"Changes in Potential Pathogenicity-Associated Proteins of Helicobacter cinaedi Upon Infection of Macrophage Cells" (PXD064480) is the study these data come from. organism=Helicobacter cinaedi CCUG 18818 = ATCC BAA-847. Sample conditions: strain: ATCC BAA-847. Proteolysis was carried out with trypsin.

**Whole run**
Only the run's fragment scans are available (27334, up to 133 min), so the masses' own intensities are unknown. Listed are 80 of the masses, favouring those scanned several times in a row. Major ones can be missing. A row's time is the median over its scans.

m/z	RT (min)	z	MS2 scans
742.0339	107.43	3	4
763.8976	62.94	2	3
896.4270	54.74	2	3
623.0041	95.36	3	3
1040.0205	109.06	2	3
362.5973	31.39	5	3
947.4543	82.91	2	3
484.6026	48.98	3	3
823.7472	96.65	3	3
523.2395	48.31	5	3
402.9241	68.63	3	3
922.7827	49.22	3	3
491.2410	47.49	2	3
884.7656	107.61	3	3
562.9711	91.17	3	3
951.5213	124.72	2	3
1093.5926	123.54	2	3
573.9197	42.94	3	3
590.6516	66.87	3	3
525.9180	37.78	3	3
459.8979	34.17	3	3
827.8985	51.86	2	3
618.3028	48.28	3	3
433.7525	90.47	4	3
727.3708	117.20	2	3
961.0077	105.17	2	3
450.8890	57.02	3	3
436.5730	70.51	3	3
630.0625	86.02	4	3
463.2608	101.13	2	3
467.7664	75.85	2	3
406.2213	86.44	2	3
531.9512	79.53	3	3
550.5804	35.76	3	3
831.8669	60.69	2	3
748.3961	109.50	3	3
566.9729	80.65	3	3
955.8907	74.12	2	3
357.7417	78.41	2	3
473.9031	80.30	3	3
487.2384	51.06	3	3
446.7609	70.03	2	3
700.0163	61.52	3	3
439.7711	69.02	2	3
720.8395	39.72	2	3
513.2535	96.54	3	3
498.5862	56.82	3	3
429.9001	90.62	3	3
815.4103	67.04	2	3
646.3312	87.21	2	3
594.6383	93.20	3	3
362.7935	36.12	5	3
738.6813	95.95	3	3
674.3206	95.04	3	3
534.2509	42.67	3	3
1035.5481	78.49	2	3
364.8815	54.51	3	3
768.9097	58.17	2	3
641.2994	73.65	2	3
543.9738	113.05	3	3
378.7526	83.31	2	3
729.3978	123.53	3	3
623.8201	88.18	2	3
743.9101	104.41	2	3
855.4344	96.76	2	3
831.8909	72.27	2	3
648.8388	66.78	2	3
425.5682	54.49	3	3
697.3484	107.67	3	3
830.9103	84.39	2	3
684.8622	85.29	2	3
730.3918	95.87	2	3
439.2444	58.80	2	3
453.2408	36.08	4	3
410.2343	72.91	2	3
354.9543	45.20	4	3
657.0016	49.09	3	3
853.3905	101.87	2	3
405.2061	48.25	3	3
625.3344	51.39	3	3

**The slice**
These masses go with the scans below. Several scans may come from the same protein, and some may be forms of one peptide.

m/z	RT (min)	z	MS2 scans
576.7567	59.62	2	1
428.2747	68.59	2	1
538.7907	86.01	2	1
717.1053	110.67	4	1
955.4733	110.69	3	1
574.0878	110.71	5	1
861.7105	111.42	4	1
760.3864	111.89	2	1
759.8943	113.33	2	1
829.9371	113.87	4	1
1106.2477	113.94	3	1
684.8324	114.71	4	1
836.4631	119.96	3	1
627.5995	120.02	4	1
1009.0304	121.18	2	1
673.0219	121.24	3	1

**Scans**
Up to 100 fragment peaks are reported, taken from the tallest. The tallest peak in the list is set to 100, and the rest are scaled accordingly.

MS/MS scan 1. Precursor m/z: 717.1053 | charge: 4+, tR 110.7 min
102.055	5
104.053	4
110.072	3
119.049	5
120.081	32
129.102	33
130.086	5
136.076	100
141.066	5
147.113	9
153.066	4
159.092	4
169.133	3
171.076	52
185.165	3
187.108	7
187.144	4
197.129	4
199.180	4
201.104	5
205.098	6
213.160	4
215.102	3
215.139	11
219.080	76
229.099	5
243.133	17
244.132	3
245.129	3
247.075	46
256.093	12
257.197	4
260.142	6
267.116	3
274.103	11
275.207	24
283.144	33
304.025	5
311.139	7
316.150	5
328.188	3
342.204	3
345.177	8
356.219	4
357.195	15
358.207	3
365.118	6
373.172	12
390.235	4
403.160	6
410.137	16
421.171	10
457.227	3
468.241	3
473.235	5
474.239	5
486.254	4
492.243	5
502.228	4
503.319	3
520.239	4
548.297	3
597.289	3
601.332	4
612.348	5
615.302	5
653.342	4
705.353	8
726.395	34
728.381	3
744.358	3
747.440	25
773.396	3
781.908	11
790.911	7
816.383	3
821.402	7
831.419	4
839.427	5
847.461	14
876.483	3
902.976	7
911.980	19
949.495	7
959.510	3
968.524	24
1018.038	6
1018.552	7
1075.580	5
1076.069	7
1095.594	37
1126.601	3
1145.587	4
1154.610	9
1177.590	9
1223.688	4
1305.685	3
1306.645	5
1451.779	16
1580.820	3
Peaks accounted for:
* 147.113 = y(1) +K
* 275.207 = y(2) +K
* 390.235 = y(3) +D
* 503.319 = y(4) +L
* 747.440 = y(6) +PF
* 1095.594 = y(9) +PNH
* 548.297 = y(9) 2+
* 1223.688 = y(10) +K
* 612.348 = y(10) 2+
* 1451.779 = y(12) +PM
* 726.395 = y(12) 2+
* 1580.820 = y(13) +E
* 790.911 = y(13) 2+
* 847.461 = y(14) 2+ +I
* 911.980 = y(15) 2+ +E
* 968.524 = y(16) 2+ +L
* 1075.580 = y(18) 2+ +DV
* 1154.610 = y(20) 2+ +GT
* 247.075 = b(2) +DM
* 410.137 = b(3) +Y
* 129.102 = y(1)-H2O
* 130.086 = y(1)-NH3
* 257.197 = y(2)-H2O
* 187.108 = y(3)-NH3 2+
* 781.908 = y(13)-H2O 2+
* 902.976 = y(15)-H2O 2+
* 959.510 = y(16)-H2O 2+
* 1145.587 = y(20)-H2O 2+
* 219.080 = a(2)
* 185.165 = internal VL-CO
* 201.104 = internal PM-CO
* 205.098 = internal FG
* 213.160 = internal VL
* 215.102 = internal DV
* 215.139 = internal LE-CO
* 229.099 = internal PM
* 243.133 = internal LE
* 245.129 = internal PF
* 256.093 = internal GTD-H2O
* 260.142 = internal MK
* 274.103 = internal GTD
* 283.144 = internal YF-CO
* 311.139 = internal YF
* 316.150 = internal TDV
* 328.188 = internal DVL
* 342.204 = internal VLE
* 356.219 = internal LEI
* 357.195 = internal PMK
* 373.172 = internal GTDV
* 421.171 = internal FGTD
* 457.227 = internal DVLE
* 601.332 = internal PFLDK
* 705.353 = internal PMKPNH
* 102.055 = immonium E
* 104.053 = immonium M
* 110.072 = immonium H
* 120.081 = immonium F
* 136.076 = immonium Y
Candidate: DMYFGTDVLEIEPMKPNHPFLDKK via the M+1 peak, probability 99%

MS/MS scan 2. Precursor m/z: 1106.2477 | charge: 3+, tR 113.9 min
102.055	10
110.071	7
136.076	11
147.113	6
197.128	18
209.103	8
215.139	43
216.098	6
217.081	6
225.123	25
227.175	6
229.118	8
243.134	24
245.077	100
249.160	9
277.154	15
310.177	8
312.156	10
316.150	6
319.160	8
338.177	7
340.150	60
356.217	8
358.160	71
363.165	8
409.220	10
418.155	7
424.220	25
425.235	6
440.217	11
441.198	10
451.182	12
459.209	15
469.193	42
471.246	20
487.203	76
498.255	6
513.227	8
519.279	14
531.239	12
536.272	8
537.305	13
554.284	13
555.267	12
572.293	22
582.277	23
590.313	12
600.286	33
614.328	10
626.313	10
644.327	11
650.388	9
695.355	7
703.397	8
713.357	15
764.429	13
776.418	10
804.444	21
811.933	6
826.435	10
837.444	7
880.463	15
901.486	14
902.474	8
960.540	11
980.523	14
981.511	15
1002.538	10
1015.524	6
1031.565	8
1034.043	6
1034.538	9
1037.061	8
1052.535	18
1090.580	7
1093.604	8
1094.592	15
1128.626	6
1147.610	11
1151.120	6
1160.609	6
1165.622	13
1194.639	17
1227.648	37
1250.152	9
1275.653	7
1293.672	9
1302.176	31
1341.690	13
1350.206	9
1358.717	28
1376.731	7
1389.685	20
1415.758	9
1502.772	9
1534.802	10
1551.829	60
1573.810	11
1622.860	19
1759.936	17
Peaks accounted for:
* 147.113 = y(1) +K
* 310.177 = y(2) +Y
* 424.220 = y(3) +N
* 537.305 = y(4) +I
* 650.388 = y(5) +L
* 764.429 = y(6) +N
* 901.486 = y(7) +H
* 1002.538 = y(8) +T
* 1227.648 = y(10) +PQ
* 614.328 = y(10) 2+
* 1341.690 = y(11) +N
* 1551.829 = y(13) +PL
* 776.418 = y(13) 2+
* 1622.860 = y(14) +A
* 811.933 = y(14) 2+
* 1759.936 = y(15) +H
* 880.463 = y(15) 2+
* 980.523 = y(17) 2+ +SI
* 1037.061 = y(18) 2+ +I
* 1093.604 = y(19) 2+ +I
* 1151.120 = y(20) 2+ +D
* 1194.639 = y(21) 2+ +S
* 1302.176 = y(23) 2+ +SQ
* 1358.717 = y(24) 2+ +L
* 243.134 = b(2) +EL
* 358.160 = b(3) +D
* 487.203 = b(4) +E
* 600.286 = b(5) +I
* 1534.802 = y(13)-NH3
* 1250.152 = y(22)-NH3 2+
* 1293.672 = y(23)-NH3 2+
* 1350.206 = y(24)-NH3 2+
* 225.123 = b(2)-H2O
* 340.150 = b(3)-H2O
* 469.193 = b(4)-H2O
* 582.277 = b(5)-H2O
* 695.355 = b(6)-H2O
* 102.055 = a(1)
* 215.139 = a(2)
* 459.209 = a(4)
* 572.293 = a(5)
* 209.103 = internal HA
* 216.098 = internal SQ
* 217.081 = internal DE-CO
* 227.175 = internal IL
* 229.118 = internal LD
* 245.077 = internal DE
* 316.150 = internal SDI
* 356.217 = internal EIL
* 409.220 = internal SIHA
* 418.155 = internal SQSD
* 471.246 = internal LDEI
* 110.071 = immonium H
* 136.076 = immonium Y
Candidate: ELDEILSQSDIISIHAPLNPQTHNLINYK via the M+1 peak, probability 99%

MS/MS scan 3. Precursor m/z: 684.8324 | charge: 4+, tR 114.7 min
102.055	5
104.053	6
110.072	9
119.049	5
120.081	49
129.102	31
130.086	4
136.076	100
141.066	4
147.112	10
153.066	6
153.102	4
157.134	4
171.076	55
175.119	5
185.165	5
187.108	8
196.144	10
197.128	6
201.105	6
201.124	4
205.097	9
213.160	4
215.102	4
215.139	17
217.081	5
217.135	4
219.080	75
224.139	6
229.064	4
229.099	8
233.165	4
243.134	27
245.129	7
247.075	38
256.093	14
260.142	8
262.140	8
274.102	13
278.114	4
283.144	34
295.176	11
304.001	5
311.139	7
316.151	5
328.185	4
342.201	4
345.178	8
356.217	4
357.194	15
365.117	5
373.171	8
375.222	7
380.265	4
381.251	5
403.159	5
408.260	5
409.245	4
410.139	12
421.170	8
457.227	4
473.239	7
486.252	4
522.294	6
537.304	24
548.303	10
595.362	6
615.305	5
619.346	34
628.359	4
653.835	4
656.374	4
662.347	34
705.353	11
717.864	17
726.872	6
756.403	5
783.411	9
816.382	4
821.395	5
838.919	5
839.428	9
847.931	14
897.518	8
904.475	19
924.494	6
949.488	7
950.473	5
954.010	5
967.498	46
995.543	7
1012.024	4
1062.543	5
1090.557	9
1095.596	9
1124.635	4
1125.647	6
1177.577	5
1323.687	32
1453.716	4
Peaks accounted for:
* 147.112 = y(1) +K
* 262.140 = y(2) +D
* 375.222 = y(3) +L
* 522.294 = y(4) +F
* 619.346 = y(5) +P
* 756.403 = y(6) +H
* 967.498 = y(8) +PN
* 1095.596 = y(9) +K
* 548.303 = y(9) 2+
* 1323.687 = y(11) +PM
* 662.347 = y(11) 2+
* 726.872 = y(12) 2+ +E
* 783.411 = y(13) 2+ +I
* 847.931 = y(14) 2+ +E
* 904.475 = y(15) 2+ +L
* 954.010 = y(16) 2+ +V
* 1090.557 = y(19) 2+ +GTD
* 247.075 = b(2) +DM
* 410.139 = b(3) +Y
* 129.102 = y(1)-H2O
* 130.086 = y(1)-NH3
* 949.488 = y(8)-H2O
* 950.473 = y(8)-NH3
* 653.835 = y(11)-NH3 2+
* 717.864 = y(12)-H2O 2+
* 838.919 = y(14)-H2O 2+
* 229.064 = b(2)-H2O
* 219.080 = a(2)
* 185.165 = internal VL-CO
* 187.108 = internal DV-CO
* 201.105 = internal PM-CO
* 205.097 = internal FG
* 213.160 = internal VL
* 215.102 = internal DV
* 215.139 = internal LE-CO
* 217.081 = internal TD
* 217.135 = internal PF-CO
* 229.099 = internal PM
* 243.134 = internal LE
* 245.129 = internal PF
* 256.093 = internal GTD-H2O
* 260.142 = internal MK
* 274.102 = internal GTD
* 283.144 = internal YF-CO
* 311.139 = internal YF
* 316.151 = internal TDV
* 328.185 = internal DVL
* 342.201 = internal VLE
* 356.217 = internal LEI
* 357.194 = internal PMK
* 373.171 = internal GTDV
* 421.170 = internal FGTD
* 457.227 = internal DVLE
* 473.239 = internal PFLD
* 705.353 = internal PMKPNH
* 102.055 = immonium E
* 104.053 = immonium M
* 110.072 = immonium H
* 120.081 = immonium F
* 136.076 = immonium Y
* 839.428 = y(14)-H2O 2+ 13C
Candidate: DMYFGTDVLEIEPMKPNHPFLDK, probability 99%

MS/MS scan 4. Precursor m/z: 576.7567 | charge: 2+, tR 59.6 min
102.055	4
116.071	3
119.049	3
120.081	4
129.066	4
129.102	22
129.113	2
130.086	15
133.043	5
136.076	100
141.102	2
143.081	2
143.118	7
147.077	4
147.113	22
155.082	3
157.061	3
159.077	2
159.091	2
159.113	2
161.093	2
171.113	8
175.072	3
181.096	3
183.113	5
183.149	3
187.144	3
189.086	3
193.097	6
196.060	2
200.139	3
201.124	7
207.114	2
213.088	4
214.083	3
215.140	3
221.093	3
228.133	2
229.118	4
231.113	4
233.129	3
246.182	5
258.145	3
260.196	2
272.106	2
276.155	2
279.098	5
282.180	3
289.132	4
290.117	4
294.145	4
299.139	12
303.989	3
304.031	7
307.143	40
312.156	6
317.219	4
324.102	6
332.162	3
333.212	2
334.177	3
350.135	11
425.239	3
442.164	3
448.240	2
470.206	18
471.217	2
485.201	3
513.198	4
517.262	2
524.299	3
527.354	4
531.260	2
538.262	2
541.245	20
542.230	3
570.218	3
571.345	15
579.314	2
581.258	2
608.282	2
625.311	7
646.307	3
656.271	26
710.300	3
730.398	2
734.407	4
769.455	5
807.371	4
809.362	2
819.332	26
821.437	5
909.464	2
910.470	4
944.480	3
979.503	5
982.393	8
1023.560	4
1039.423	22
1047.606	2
Peaks accounted for:
* 147.113 = y(1) +K
* 307.143 = y(2) +C[Carbamidomethyl]
* 470.206 = y(3) +Y
* 541.245 = y(4) +A
* 656.271 = y(5) +D
* 819.332 = y(6) +Y
* 982.393 = y(7) +Y
* 1039.423 = y(8) +G
* 171.113 = b(2) +LG
* 334.177 = b(3) +Y
* 129.102 = y(1)-H2O
* 130.086 = y(1)-NH3
* 289.132 = y(2)-H2O
* 290.117 = y(2)-NH3
* 143.118 = a(2)
* 193.097 = internal GY-CO
* 221.093 = internal GY
* 279.098 = internal YD
* 324.102 = internal YC[Carbamidomethyl]
* 350.135 = internal YDA
* 442.164 = internal YYD
* 513.198 = internal YYDA
* 133.043 = immonium C(cam)
* 136.076 = immonium Y
Candidate: LGYYDAYC[Carbamidomethyl]K, probability 99%

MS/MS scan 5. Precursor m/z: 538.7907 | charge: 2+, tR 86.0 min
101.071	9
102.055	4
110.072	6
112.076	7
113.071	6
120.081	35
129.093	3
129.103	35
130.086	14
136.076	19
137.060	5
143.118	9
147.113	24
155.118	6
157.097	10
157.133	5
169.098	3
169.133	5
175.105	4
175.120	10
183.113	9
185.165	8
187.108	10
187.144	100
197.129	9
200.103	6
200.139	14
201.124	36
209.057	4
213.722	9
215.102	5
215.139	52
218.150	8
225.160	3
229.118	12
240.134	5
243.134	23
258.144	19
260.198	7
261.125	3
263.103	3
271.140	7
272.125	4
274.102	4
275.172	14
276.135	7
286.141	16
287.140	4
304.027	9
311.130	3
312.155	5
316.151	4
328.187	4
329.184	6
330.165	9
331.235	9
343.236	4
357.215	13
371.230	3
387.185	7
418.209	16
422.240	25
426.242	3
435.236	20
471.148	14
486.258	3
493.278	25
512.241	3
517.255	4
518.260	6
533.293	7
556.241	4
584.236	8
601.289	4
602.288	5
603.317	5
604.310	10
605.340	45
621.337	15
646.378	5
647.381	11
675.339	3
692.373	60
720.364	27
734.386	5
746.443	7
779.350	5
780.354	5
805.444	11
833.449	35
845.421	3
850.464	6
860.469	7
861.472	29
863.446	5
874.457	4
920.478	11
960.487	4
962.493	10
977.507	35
Peaks accounted for:
* 147.113 = y(1) +K
* 218.150 = y(2) +A
* 275.172 = y(3) +G
* 422.240 = y(4) +F
* 493.278 = y(5) +A
* 621.337 = y(6) +Q
* 692.373 = y(7) +A
* 920.478 = y(9) +N[Deamidated]L
* 977.507 = y(10) +G
* 157.097 = b(2) +VG
* 272.125 = b(3) +N[Deamidated]
* 130.086 = y(1)-NH3
* 200.139 = y(2)-H2O
* 201.124 = y(2)-NH3
* 258.144 = y(3)-NH3
* 604.310 = y(6)-NH3
* 960.487 = y(10)-NH3
* 129.103 = a(2)
* 271.140 = internal AQA
* 276.135 = internal AFG
* 286.141 = internal GN[Deamidated]L
* 418.209 = internal AQAF
* 101.071 = immonium Q
* 120.081 = immonium F
Candidate: VGN[Deamidated]LAQAFGAK, probability 99%

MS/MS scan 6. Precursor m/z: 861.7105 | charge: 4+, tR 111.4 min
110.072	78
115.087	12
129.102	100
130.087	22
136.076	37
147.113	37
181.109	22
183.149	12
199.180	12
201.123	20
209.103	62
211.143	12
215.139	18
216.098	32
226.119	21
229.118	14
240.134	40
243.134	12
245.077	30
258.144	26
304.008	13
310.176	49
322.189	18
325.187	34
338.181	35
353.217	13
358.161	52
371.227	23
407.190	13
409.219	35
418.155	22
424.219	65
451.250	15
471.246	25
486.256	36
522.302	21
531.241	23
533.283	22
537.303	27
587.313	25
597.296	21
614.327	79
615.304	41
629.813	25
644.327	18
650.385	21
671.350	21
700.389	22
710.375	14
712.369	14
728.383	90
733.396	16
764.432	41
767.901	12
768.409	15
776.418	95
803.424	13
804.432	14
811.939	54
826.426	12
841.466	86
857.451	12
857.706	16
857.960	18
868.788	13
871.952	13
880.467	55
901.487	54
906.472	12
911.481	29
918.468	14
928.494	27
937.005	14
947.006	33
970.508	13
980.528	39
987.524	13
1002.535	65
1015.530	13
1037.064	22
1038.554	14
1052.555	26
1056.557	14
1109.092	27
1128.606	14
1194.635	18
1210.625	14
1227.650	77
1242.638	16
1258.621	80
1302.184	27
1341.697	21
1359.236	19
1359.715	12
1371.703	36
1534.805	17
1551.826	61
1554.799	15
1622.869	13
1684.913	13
Peaks accounted for:
* 147.113 = y(1) +K
* 310.176 = y(2) +Y
* 424.219 = y(3) +N
* 537.303 = y(4) +I
* 650.385 = y(5) +L
* 764.432 = y(6) +N
* 901.487 = y(7) +H
* 451.250 = y(7) 2+
* 1002.535 = y(8) +T
* 1227.650 = y(10) +PQ
* 614.327 = y(10) 2+
* 1341.697 = y(11) +N
* 671.350 = y(11) 2+
* 1551.826 = y(13) +PL
* 776.418 = y(13) 2+
* 1622.869 = y(14) +A
* 811.939 = y(14) 2+
* 880.467 = y(15) 2+ +H
* 587.313 = y(15) 3+
* 937.005 = y(16) 2+ +I
* 980.528 = y(17) 2+ +S
* 1037.064 = y(18) 2+ +I
* 1194.635 = y(21) 2+ +SDI
* 1302.184 = y(23) 2+ +SQ
* 258.144 = b(2) +KE
* 371.227 = b(3) +L
* 486.256 = b(4) +D
* 615.304 = b(5) +E
* 728.383 = b(6) +I
* 841.466 = b(7) +L
* 928.494 = b(8) +S
* 1056.557 = b(9) +Q
* 1258.621 = b(11) +SD
* 629.813 = b(11) 2+
* 1371.703 = b(12) +I
* 1684.913 = b(15) +ISI
* 911.481 = b(16) 2+ +H
* 947.006 = b(17) 2+ +A
* 1109.092 = b(20) 2+ +PLN
* 129.102 = y(1)-H2O
* 130.087 = y(1)-NH3
* 407.190 = y(3)-NH3
* 1210.625 = y(10)-NH3
* 1534.805 = y(13)-NH3
* 767.901 = y(13)-NH3 2+
* 803.424 = y(14)-NH3 2+
* 871.952 = y(15)-NH3 2+
* 240.134 = b(2)-H2O
* 353.217 = b(3)-H2O
* 597.296 = b(5)-H2O
* 710.375 = b(6)-H2O
* 1038.554 = b(9)-H2O
* 1554.799 = b(14)-NH3
* 700.389 = a(6)
* 857.451 = p-NH3 4+
* 181.109 = internal HA-CO
* 183.149 = internal PL-CO
* 201.123 = internal LS
* 209.103 = internal HA
* 211.143 = internal PL
* 215.139 = internal EL-CO
* 216.098 = internal SQ
* 226.119 = internal PQ
* 229.118 = internal LD
* 243.134 = internal EL
* 245.077 = internal DE
* 322.189 = internal IHA
* 325.187 = internal PLN
* 338.181 = internal SIH
* 358.161 = internal ELD
* 409.219 = internal SIHA
* 418.155 = internal SQSD
* 471.246 = internal LDEI
* 110.072 = immonium H
* 136.076 = immonium Y
* 768.409 = y(13)-NH3 2+ 13C
* 857.706 = p-NH3 4+ 13C
* 857.960 = p-NH3 4+ 13C2
Candidate: KELDEILSQSDIISIHAPLNPQTHNLINYK, probability 99%

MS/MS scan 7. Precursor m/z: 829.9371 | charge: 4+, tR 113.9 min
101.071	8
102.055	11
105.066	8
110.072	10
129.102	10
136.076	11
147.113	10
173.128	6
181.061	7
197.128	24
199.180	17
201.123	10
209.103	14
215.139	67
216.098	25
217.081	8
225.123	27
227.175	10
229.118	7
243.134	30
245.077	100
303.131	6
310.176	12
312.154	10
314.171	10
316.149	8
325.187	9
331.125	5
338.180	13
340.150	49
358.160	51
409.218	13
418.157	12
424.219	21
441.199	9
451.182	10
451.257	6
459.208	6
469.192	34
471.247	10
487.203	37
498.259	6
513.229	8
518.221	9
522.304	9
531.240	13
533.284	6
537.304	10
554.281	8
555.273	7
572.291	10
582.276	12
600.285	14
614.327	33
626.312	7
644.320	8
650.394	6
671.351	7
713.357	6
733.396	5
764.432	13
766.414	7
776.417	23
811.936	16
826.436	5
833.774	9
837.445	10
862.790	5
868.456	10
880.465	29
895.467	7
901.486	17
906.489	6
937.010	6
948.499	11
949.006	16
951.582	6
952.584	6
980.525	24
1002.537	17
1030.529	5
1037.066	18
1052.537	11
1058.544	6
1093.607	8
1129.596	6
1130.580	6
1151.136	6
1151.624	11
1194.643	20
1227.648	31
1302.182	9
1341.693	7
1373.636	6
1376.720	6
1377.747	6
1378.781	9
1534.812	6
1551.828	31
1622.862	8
Peaks accounted for:
* 147.113 = y(1) +K
* 310.176 = y(2) +Y
* 424.219 = y(3) +N
* 537.304 = y(4) +I
* 764.432 = y(6) +NL
* 901.486 = y(7) +H
* 1002.537 = y(8) +T
* 1227.648 = y(10) +PQ
* 614.327 = y(10) 2+
* 1341.693 = y(11) +N
* 671.351 = y(11) 2+
* 1551.828 = y(13) +PL
* 776.417 = y(13) 2+
* 1622.862 = y(14) +A
* 811.936 = y(14) 2+
* 880.465 = y(15) 2+ +H
* 937.010 = y(16) 2+ +I
* 980.525 = y(17) 2+ +S
* 1037.066 = y(18) 2+ +I
* 1093.607 = y(19) 2+ +I
* 1194.643 = y(21) 2+ +SD
* 1302.182 = y(23) 2+ +SQ
* 868.456 = y(23) 3+
* 243.134 = b(2) +EL
* 358.160 = b(3) +D
* 487.203 = b(4) +E
* 600.285 = b(5) +I
* 129.102 = y(1)-H2O
* 1534.812 = y(13)-NH3
* 225.123 = b(2)-H2O
* 340.150 = b(3)-H2O
* 469.192 = b(4)-H2O
* 582.276 = b(5)-H2O
* 102.055 = a(1)
* 215.139 = a(2)
* 459.208 = a(4)
* 572.291 = a(5)
* 173.128 = internal LS-CO
* 199.180 = internal IL-CO
* 201.123 = internal LS
* 209.103 = internal HA
* 216.098 = internal SQ
* 217.081 = internal DE-CO
* 227.175 = internal IL
* 229.118 = internal LD
* 245.077 = internal DE
* 303.131 = internal SQS
* 316.149 = internal SDI
* 325.187 = internal PLN
* 331.125 = internal QSD
* 338.180 = internal SIH
* 409.218 = internal SIHA
* 418.157 = internal SQSD
* 471.247 = internal LDEI
* 101.071 = immonium Q
* 110.072 = immonium H
* 136.076 = immonium Y
Candidate: ELDEILSQSDIISIHAPLNPQTHNLINYK via the M+1 peak, probability 99%

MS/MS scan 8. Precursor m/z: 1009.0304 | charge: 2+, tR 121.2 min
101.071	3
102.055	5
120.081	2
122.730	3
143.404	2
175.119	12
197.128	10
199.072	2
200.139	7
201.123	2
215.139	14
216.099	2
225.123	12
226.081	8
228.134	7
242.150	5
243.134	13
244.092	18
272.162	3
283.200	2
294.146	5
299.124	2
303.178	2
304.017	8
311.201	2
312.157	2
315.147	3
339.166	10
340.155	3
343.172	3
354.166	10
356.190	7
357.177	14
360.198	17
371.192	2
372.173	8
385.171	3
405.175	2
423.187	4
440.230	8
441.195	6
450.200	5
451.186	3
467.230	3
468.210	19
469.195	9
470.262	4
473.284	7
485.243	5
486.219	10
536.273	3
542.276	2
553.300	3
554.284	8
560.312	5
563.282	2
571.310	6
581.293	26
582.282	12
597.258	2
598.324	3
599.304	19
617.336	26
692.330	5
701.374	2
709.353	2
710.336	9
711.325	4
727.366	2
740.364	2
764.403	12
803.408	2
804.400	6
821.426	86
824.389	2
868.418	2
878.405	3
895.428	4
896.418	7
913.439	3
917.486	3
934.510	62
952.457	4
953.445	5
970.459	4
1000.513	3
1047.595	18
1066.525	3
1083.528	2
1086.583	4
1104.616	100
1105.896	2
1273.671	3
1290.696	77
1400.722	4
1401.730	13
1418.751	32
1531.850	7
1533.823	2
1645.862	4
Peaks accounted for:
* 175.119 = y(1) +R
* 303.178 = y(2) +Q
* 360.198 = y(3) +G
* 473.284 = y(4) +I
* 560.312 = y(5) +S
* 617.336 = y(6) +G
* 764.403 = y(7) +F
* 821.426 = y(8) +G
* 934.510 = y(9) +I
* 1047.595 = y(10) +I
* 1104.616 = y(11) +G
* 1290.696 = y(12) +W
* 1418.751 = y(13) +Q
* 1531.850 = y(14) +L
* 243.134 = b(2) +EL
* 372.173 = b(3) +E
* 486.219 = b(4) +N
* 599.304 = b(5) +L
* 727.366 = b(6) +Q
* 913.439 = b(7) +W
* 970.459 = b(8) +G
* 1400.722 = b(12)
* 343.172 = y(3)-NH3
* 803.408 = y(8)-H2O
* 804.400 = y(8)-NH3
* 917.486 = y(9)-NH3
* 1273.671 = y(12)-NH3
* 1401.730 = y(13)-NH3
* 701.374 = y(13)-NH3 2+
* 225.123 = b(2)-H2O
* 354.166 = b(3)-H2O
* 468.210 = b(4)-H2O
* 469.195 = b(4)-NH3
* 581.293 = b(5)-H2O
* 582.282 = b(5)-NH3
* 709.353 = b(6)-H2O
* 710.336 = b(6)-NH3
* 895.428 = b(7)-H2O
* 896.418 = b(7)-NH3
* 952.457 = b(8)-H2O
* 953.445 = b(8)-NH3
* 1066.525 = b(9)-NH3
* 102.055 = a(1)
* 215.139 = a(2)
* 571.310 = a(5)
* 1000.513 = p-NH3 2+
* 200.139 = internal NL-CO
* 201.123 = internal SI
* 216.099 = internal EN-CO
* 226.081 = internal EN-H2O
* 228.134 = internal NL
* 242.150 = internal LQ
* 244.092 = internal EN
* 315.147 = internal QW
* 339.166 = internal LEN-H2O
* 356.190 = internal NLQ
* 357.177 = internal LEN
* 470.262 = internal LENL
* 101.071 = immonium Q
* 120.081 = immonium F
Candidate: ELENLQWGIIGFGSIGQR, probability 99%

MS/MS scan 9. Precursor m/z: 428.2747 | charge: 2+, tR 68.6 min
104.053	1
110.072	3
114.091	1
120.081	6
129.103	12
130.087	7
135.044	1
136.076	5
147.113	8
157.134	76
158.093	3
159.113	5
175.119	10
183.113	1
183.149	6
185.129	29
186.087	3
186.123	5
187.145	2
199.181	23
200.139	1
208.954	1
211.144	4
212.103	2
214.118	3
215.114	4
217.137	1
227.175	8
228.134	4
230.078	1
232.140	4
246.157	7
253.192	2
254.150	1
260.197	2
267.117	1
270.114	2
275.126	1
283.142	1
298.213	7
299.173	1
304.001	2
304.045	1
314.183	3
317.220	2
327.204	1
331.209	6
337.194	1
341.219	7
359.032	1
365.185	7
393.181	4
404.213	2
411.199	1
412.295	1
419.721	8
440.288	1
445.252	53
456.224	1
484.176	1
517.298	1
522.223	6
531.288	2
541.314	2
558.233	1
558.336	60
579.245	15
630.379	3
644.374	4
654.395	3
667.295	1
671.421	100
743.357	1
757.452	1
Peaks accounted for:
* 175.119 = y(1) +R
* 232.140 = y(2) +G
* 331.209 = y(3) +V
* 445.252 = y(4) +N
* 558.336 = y(5) +I
* 671.421 = y(6) +L
* 185.129 = b(2) +AI
* 298.213 = b(3) +L
* 158.093 = y(1)-NH3
* 215.114 = y(2)-NH3
* 314.183 = y(3)-NH3
* 541.314 = y(5)-NH3
* 654.395 = y(6)-NH3
* 157.134 = a(2)
* 186.123 = internal NV-CO
* 199.181 = internal IL-CO
* 200.139 = internal IN-CO
* 214.118 = internal NV
* 227.175 = internal IL
* 228.134 = internal IN
* 327.204 = internal INV
* 341.219 = internal LIN
* 440.288 = internal LINV
Candidate: AILINVGR, probability 99%

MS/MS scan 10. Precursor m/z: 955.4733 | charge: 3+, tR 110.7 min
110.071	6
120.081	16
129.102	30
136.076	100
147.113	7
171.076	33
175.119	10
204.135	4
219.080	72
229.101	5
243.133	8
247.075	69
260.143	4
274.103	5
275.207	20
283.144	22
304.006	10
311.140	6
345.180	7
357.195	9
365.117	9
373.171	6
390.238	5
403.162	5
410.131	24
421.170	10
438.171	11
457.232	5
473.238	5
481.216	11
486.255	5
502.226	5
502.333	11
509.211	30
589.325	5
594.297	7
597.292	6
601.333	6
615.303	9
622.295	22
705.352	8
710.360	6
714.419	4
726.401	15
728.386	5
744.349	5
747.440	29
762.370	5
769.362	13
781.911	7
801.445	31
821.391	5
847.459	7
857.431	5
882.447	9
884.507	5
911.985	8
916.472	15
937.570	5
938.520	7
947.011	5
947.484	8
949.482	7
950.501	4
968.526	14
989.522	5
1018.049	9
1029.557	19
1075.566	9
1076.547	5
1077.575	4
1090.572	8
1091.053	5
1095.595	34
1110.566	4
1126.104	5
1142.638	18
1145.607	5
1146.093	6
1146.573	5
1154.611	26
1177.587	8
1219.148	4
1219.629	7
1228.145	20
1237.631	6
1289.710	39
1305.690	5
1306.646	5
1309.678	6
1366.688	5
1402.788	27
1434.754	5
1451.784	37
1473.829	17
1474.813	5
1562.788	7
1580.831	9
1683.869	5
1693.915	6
Compared with scan 3, the neutral mass is about 128.10 Da heavier. Recurring here: scan 3's b(2), b(3) and y(1). Shifted by that mass: that scan's y(2) to 390.238 (y(3) here), y(5) to 747.440 (y(6) here), y(6) to 884.507 (y(7) here), y(8) to 1095.595 (y(9) here), y(11) to 1451.784 (y(12) here).
Peaks accounted for:
* 147.113 = y(1) +K
* 275.207 = y(2) +K
* 390.238 = y(3) +D
* 747.440 = y(6) +PFL
* 884.507 = y(7) +H
* 1095.595 = y(9) +PN
* 1451.784 = y(12) +PMK
* 726.401 = y(12) 2+
* 1580.831 = y(13) +E
* 1693.915 = y(14) +I
* 847.459 = y(14) 2+
* 911.985 = y(15) 2+ +E
* 968.526 = y(16) 2+ +L
* 1018.049 = y(17) 2+ +V
* 1075.566 = y(18) 2+ +D
* 1126.104 = y(19) 2+ +T
* 1154.611 = y(20) 2+ +G
* 1228.145 = y(21) 2+ +F
* 1309.678 = y(22) 2+ +Y
* 247.075 = b(2) +DM
* 410.131 = b(3) +Y
* 129.102 = y(1)-H2O
* 1077.575 = y(9)-H2O
* 1434.754 = y(12)-NH3
* 781.911 = y(13)-H2O 2+
* 1145.607 = y(20)-H2O 2+
* 1146.093 = y(20)-NH3 2+
* 1219.148 = y(21)-H2O 2+
* 1219.629 = y(21)-NH3 2+
* 1366.688 = y(23)-NH3 2+
* 219.080 = a(2)
* 949.482 = p-H2O 3+
* 229.101 = internal PM
* 243.133 = internal LE
* 260.143 = internal MK
* 274.103 = internal GTD
* 283.144 = internal YF-CO
* 311.140 = internal YF
* 357.195 = internal PMK
* 373.171 = internal GTDV
* 421.170 = internal FGTD
* 457.232 = internal DVLE
* 473.238 = internal PFLD
* 601.333 = internal PFLDK
* 705.352 = internal PMKPNH
* 110.071 = immonium H
* 120.081 = immonium F
* 136.076 = immonium Y
Candidate: DMYFGTDVLEIEPMKPNHPFLDKK, probability 99%
Another precursor seems to contribute: GENHAIFLLDSPDIITR [z=2] - y(1) 175.119, b(4) 438.171, y(4) 502.333, b(5) 509.211, b(6) 622.295, y(6) 714.419, b(7) 769.362, y(7) 801.445, b(8) 882.447, y(8) 916.472, y(9) 1029.557, b(10) 1110.566, y(10) 1142.638, y(11) 1289.710, y(13) 1473.829

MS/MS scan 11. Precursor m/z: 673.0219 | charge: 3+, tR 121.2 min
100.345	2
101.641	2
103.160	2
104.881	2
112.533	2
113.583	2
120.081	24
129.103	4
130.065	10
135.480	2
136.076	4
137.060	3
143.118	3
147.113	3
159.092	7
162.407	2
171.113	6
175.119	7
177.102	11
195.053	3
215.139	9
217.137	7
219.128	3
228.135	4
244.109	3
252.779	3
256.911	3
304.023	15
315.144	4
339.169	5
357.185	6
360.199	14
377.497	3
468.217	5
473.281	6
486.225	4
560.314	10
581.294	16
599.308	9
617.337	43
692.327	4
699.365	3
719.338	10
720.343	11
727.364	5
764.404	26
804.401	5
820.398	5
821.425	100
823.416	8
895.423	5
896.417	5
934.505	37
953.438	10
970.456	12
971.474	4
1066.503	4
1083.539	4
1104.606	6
The same neutral mass as scan 8, in a different charge state and at about the same time. Recurring here: that scan's y(3), y(4), y(5), y(6), y(7), y(8), y(9) and y(11).
Peaks accounted for:
* 175.119 = y(1) +R
* 360.199 = y(3) +GQ
* 473.281 = y(4) +I
* 560.314 = y(5) +S
* 617.337 = y(6) +G
* 764.404 = y(7) +F
* 821.425 = y(8) +G
* 934.505 = y(9) +I
* 1104.606 = y(11) +GI
* 486.225 = b(4)
* 599.308 = b(5) +L
* 727.364 = b(6) +Q
* 970.456 = b(8) +WG
* 1083.539 = b(9) +I
* 804.401 = y(8)-NH3
* 468.217 = b(4)-H2O
* 581.294 = b(5)-H2O
* 895.423 = b(7)-H2O
* 896.417 = b(7)-NH3
* 953.438 = b(8)-NH3
* 1066.503 = b(9)-NH3
* 215.139 = a(2)
* 699.365 = a(6)
* 143.118 = internal GI-CO
* 171.113 = internal GI
* 228.135 = internal NL
* 244.109 = internal WG
* 315.144 = internal QW
* 120.081 = immonium F
* 159.092 = immonium W
Candidate: ELENLQWGIIGFGSIGQR, probability 99%

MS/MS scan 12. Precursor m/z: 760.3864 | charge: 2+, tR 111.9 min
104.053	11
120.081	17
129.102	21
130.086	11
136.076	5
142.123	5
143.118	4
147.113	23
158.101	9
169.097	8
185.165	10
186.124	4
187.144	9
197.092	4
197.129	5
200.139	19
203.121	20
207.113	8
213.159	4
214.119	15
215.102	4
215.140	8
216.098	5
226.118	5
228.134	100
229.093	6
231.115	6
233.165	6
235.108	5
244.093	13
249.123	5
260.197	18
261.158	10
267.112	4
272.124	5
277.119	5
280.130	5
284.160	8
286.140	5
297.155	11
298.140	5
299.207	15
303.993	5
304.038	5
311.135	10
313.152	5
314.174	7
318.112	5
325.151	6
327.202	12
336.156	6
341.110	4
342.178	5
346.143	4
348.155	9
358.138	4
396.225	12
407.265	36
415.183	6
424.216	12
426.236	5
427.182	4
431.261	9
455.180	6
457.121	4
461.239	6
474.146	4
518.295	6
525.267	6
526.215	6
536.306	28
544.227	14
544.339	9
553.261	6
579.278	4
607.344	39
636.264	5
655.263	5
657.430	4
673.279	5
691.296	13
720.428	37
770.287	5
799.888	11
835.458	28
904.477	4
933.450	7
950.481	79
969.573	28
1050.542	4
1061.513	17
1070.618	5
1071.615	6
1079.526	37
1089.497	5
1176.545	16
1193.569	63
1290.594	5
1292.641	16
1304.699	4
Peaks accounted for:
* 147.113 = y(1) +K
* 260.197 = y(2) +L
* 407.265 = y(3) +F
* 536.306 = y(4) +E
* 607.344 = y(5) +A
* 720.428 = y(6) +I
* 835.458 = y(7) +D
* 950.481 = y(8) +N[Deamidated]
* 1079.526 = y(9) +E
* 1193.569 = y(10) +N
* 1292.641 = y(11) +V
* 228.134 = b(3) +GGI
* 327.202 = b(4) +V
* 129.102 = y(1)-H2O
* 130.086 = y(1)-NH3
* 518.295 = y(4)-H2O
* 933.450 = y(8)-NH3
* 1061.513 = y(9)-H2O
* 1176.545 = y(10)-NH3
* 424.216 = b(5)-NH3
* 553.261 = b(6)-NH3
* 200.139 = a(3)
* 299.207 = a(4)
* 185.165 = internal IV-CO
* 186.124 = internal VN-CO
* 213.159 = internal IV
* 214.119 = internal VN
* 216.098 = internal NE-CO
* 233.165 = internal FL-CO
* 244.093 = internal NE
* 249.123 = internal EF-CO
* 261.158 = internal FL
* 277.119 = internal EF
* 348.155 = internal AEF
* 415.183 = internal N[Deamidated]DIA
* 461.239 = internal IAEF
* 474.146 = internal NEN[Deamidated]D
* 120.081 = immonium F
Candidate: GGIVNEN[Deamidated]DIAEFLK, probability 99%

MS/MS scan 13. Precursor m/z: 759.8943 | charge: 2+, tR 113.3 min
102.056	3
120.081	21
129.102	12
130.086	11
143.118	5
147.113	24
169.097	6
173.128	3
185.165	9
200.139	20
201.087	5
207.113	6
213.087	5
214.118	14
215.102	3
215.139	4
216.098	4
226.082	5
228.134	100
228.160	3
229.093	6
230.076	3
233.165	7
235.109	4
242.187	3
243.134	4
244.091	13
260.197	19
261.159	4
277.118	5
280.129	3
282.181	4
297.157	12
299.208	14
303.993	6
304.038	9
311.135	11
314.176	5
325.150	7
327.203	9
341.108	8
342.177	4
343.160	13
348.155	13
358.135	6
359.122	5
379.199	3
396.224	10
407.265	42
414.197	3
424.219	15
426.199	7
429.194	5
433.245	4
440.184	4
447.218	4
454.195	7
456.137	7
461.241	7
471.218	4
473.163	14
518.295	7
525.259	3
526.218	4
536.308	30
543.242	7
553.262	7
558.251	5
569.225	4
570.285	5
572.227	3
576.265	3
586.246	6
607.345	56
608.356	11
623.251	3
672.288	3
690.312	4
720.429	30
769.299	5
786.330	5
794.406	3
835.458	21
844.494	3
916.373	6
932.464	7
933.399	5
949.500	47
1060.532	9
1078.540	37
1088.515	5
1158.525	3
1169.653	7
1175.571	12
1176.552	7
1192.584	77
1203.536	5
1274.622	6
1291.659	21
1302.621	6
Against scan 12, this peptide measures about 0.98 Da lighter. The peaks in common include scan 12's b(4), y(1), y(2), y(3), y(4), y(5), y(6) and y(7). Moved by the same mass: scan 12's y(8) to 949.500, y(9) to 1078.540, y(10) to 1192.584, y(11) to 1291.659.
Peaks accounted for:
* 147.113 = y(1) +K
* 260.197 = y(2) +L
* 407.265 = y(3) +F
* 536.308 = y(4) +E
* 607.345 = y(5) +A
* 720.429 = y(6) +I
* 835.458 = y(7) +D
* 949.500 = y(8) +N
* 1078.540 = y(9) +E
* 1192.584 = y(10) +N
* 1291.659 = y(11) +V
* 228.134 = b(3) +GGI
* 327.203 = b(4) +V
* 570.285 = b(6) +NE
* 129.102 = y(1)-H2O
* 130.086 = y(1)-NH3
* 242.187 = y(2)-H2O
* 518.295 = y(4)-H2O
* 932.464 = y(8)-NH3
* 1060.532 = y(9)-H2O
* 1274.622 = y(11)-NH3
* 424.219 = b(5)-NH3
* 553.262 = b(6)-NH3
* 200.139 = a(3)
* 299.208 = a(4)
* 201.087 = internal AE
* 214.118 = internal VN
* 216.098 = internal NE-CO
* 226.082 = internal NE-H2O
* 230.076 = internal ND
* 233.165 = internal FL-CO
* 244.091 = internal NE
* 261.159 = internal FL
* 277.118 = internal EF
* 325.150 = internal VNE-H2O
* 341.108 = internal END-H2O
* 343.160 = internal VNE
* 348.155 = internal AEF
* 358.135 = internal NEN
* 359.122 = internal END
* 414.197 = internal NDIA
* 429.194 = internal DIAE
* 461.241 = internal IAEF
* 473.163 = internal NEND
* 102.056 = immonium E
* 120.081 = immonium F
Candidate: GGIVNENDIAEFLK, probability 99%

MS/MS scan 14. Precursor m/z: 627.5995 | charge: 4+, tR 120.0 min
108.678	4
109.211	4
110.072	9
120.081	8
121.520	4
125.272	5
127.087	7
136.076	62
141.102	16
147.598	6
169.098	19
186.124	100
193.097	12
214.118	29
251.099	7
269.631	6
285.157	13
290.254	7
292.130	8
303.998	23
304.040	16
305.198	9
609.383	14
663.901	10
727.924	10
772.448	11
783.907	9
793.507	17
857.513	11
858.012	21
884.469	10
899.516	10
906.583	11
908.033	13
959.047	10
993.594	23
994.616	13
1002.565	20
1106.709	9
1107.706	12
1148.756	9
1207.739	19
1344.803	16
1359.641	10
Peaks accounted for:
* 609.383 = y(5)
* 305.198 = y(5) 2+
* 793.507 = y(7) +AL
* 906.583 = y(8) +I
* 1106.709 = y(10) +LS
* 1207.739 = y(11) +T
* 1344.803 = y(12) +H
* 772.448 = y(14) 2+ +AQ
* 857.513 = y(16) 2+ +AV
* 908.033 = y(17) 2+ +T
* 214.118 = b(2) +NV
* 285.157 = b(3) +A
* 663.901 = y(12)-H2O 2+
* 727.924 = y(13)-H2O 2+
* 899.516 = y(17)-NH3 2+
* 884.469 = b(18)-H2O 2+
* 186.124 = a(2)
* 292.130 = internal AGY
* 110.072 = immonium H
* 136.076 = immonium Y
* 858.012 = y(16) 2+ 13C
Candidate: NVAGYSTTAVAQHTLSIALHLLAR, probability 90%

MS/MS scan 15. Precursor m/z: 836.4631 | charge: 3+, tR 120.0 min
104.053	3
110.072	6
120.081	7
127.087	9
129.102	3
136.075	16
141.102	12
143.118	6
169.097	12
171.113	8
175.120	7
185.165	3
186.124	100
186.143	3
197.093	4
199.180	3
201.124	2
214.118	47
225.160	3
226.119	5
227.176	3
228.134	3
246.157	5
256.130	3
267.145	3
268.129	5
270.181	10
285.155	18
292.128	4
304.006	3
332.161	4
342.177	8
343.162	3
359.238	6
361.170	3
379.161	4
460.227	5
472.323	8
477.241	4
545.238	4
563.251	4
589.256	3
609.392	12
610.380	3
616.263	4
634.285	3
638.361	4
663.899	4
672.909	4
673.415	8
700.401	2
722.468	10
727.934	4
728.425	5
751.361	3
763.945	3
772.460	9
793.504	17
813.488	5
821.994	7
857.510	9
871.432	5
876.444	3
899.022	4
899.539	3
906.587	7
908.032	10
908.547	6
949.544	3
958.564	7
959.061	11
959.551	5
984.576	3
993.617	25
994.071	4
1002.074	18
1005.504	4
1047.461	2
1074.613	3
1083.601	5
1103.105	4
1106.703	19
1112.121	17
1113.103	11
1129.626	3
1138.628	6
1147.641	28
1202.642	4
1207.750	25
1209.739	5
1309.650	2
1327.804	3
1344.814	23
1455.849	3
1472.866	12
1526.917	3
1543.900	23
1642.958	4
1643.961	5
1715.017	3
The same neutral mass as scan 14, at another charge and at about the same time. Shared peaks include that scan's y(7), y(8), y(10), y(11), y(12), y(14) 2+, y(16) 2+ and y(17) 2+.
Peaks accounted for:
* 175.120 = y(1) +R
* 246.157 = y(2) +A
* 359.238 = y(3) +L
* 472.323 = y(4) +L
* 609.392 = y(5) +H
* 722.468 = y(6) +L
* 793.504 = y(7) +A
* 906.587 = y(8) +I
* 993.617 = y(9) +S
* 1106.703 = y(10) +L
* 1207.750 = y(11) +T
* 1344.814 = y(12) +H
* 672.909 = y(12) 2+
* 1472.866 = y(13) +Q
* 1543.900 = y(14) +A
* 772.460 = y(14) 2+
* 1642.958 = y(15) +V
* 821.994 = y(15) 2+
* 857.510 = y(16) 2+ +A
* 908.032 = y(17) 2+ +T
* 958.564 = y(18) 2+ +T
* 1002.074 = y(19) 2+ +S
* 1083.601 = y(20) 2+ +Y
* 1112.121 = y(21) 2+ +G
* 1147.641 = y(22) 2+ +A
* 214.118 = b(2) +NV
* 285.155 = b(3) +A
* 342.177 = b(4) +G
* 663.899 = y(12)-H2O 2+
* 1455.849 = y(13)-NH3
* 727.934 = y(13)-H2O 2+
* 728.425 = y(13)-NH3 2+
* 763.945 = y(14)-NH3 2+
* 813.488 = y(15)-NH3 2+
* 899.022 = y(17)-H2O 2+
* 949.544 = y(18)-H2O 2+
* 1074.613 = y(20)-H2O 2+
* 1103.105 = y(21)-H2O 2+
* 1138.628 = y(22)-H2O 2+
* 197.093 = b(2)-NH3
* 267.145 = b(3)-H2O
* 268.129 = b(3)-NH3
* 186.124 = a(2)
* 143.118 = internal VA-CO
* 171.113 = internal VA
* 199.180 = internal LL-CO
* 201.124 = internal LS
* 227.176 = internal LL
* 228.134 = internal VAG
* 292.128 = internal AGY
* 361.170 = internal STTA
* 379.161 = internal AGYS
* 110.072 = immonium H
* 136.075 = immonium Y
* 959.061 = y(18) 2+ 13C
* 1643.961 = y(15) 13C
Candidate: NVAGYSTTAVAQHTLSIALHLLAR, probability 99%

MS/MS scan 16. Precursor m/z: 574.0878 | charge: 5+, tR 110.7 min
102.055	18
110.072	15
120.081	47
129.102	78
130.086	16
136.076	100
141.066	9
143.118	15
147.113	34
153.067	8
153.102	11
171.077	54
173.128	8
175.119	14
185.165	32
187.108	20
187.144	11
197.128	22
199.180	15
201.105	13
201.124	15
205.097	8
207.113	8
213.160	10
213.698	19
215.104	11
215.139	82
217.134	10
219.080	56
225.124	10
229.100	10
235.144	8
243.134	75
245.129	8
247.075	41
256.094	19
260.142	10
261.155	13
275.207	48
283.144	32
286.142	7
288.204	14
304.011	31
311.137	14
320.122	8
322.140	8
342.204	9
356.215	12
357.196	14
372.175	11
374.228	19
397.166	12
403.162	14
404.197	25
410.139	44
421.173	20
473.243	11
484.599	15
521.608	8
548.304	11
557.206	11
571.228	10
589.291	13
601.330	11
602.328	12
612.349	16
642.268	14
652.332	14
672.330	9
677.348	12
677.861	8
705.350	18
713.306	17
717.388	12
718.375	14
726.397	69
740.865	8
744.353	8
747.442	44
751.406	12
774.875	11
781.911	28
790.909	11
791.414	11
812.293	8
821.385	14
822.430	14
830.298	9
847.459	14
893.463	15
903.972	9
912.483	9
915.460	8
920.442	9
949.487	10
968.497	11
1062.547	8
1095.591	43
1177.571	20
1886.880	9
Peaks accounted for:
* 147.113 = y(1) +K
* 275.207 = y(2) +K
* 747.442 = y(6)
* 374.228 = y(6) 2+
* 1095.591 = y(9) +PNH
* 548.304 = y(9) 2+
* 612.349 = y(10) 2+ +K
* 677.861 = y(11) 2+ +M
* 726.397 = y(12) 2+ +P
* 484.599 = y(12) 3+
* 790.909 = y(13) 2+ +E
* 847.459 = y(14) 2+ +I
* 717.388 = y(18) 3+
* 247.075 = b(2) +DM
* 410.139 = b(3) +Y
* 557.206 = b(4) +F
* 830.298 = b(7) +GTD
* 129.102 = y(1)-H2O
* 130.086 = y(1)-NH3
* 187.108 = y(3)-NH3 2+
* 781.911 = y(13)-H2O 2+
* 812.293 = b(7)-H2O
* 219.080 = a(2)
* 342.204 = internal VLE
* 357.196 = internal PMK
* 372.175 = internal EIE
* 421.173 = internal FGTD
* 473.243 = internal PFLD
* 601.330 = internal PFLDK
* 705.350 = internal PMKPNH
* 102.055 = immonium E
* 110.072 = immonium H
* 120.081 = immonium F
* 136.076 = immonium Y
* 602.328 = internal PFLDK 13C
* 791.414 = y(13) 2+ 13C
Candidate: DMYFGTDVLEIEPMKPNHPFLDKK via the M+2 peak, probability 99%

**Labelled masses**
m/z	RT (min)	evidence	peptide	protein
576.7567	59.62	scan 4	LGYYDAYC[Carbamidomethyl]K	pdxB
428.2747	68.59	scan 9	AILINVGR	pdxB
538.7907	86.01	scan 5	VGN[Deamidated]LAQAFGAK	pdxB
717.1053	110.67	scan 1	DMYFGTDVLEIEPMKPNHPFLDKK via the M+1 peak	pdxB
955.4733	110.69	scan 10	DMYFGTDVLEIEPMKPNHPFLDKK	pdxB
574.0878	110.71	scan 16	DMYFGTDVLEIEPMKPNHPFLDKK via the M+2 peak	pdxB
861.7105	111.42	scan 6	KELDEILSQSDIISIHAPLNPQTHNLINYK	pdxB
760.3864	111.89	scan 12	GGIVNEN[Deamidated]DIAEFLK	pdxB
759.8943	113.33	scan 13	GGIVNENDIAEFLK	pdxB
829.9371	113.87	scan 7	ELDEILSQSDIISIHAPLNPQTHNLINYK via the M+1 peak	pdxB
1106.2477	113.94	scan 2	ELDEILSQSDIISIHAPLNPQTHNLINYK via the M+1 peak	pdxB
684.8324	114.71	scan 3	DMYFGTDVLEIEPMKPNHPFLDK	pdxB
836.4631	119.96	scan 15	NVAGYSTTAVAQHTLSIALHLLAR	pdxB
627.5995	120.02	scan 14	NVAGYSTTAVAQHTLSIALHLLAR	pdxB
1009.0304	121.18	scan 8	ELENLQWGIIGFGSIGQR	pdxB
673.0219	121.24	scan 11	ELENLQWGIIGFGSIGQR	pdxB

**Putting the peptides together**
- Scans 1, 2, 3, 4, 5, 6, 7, 8, 9, 10, 11, 12, 13, 14, 15 and 16: 10 peptides of 4-phosphoerythronate dehydrogenase (pdxB, A0ABN0B835). These scans cover residues 92-124, 143-171, 189-218, 227-248 and 251-274 of its 307 residues.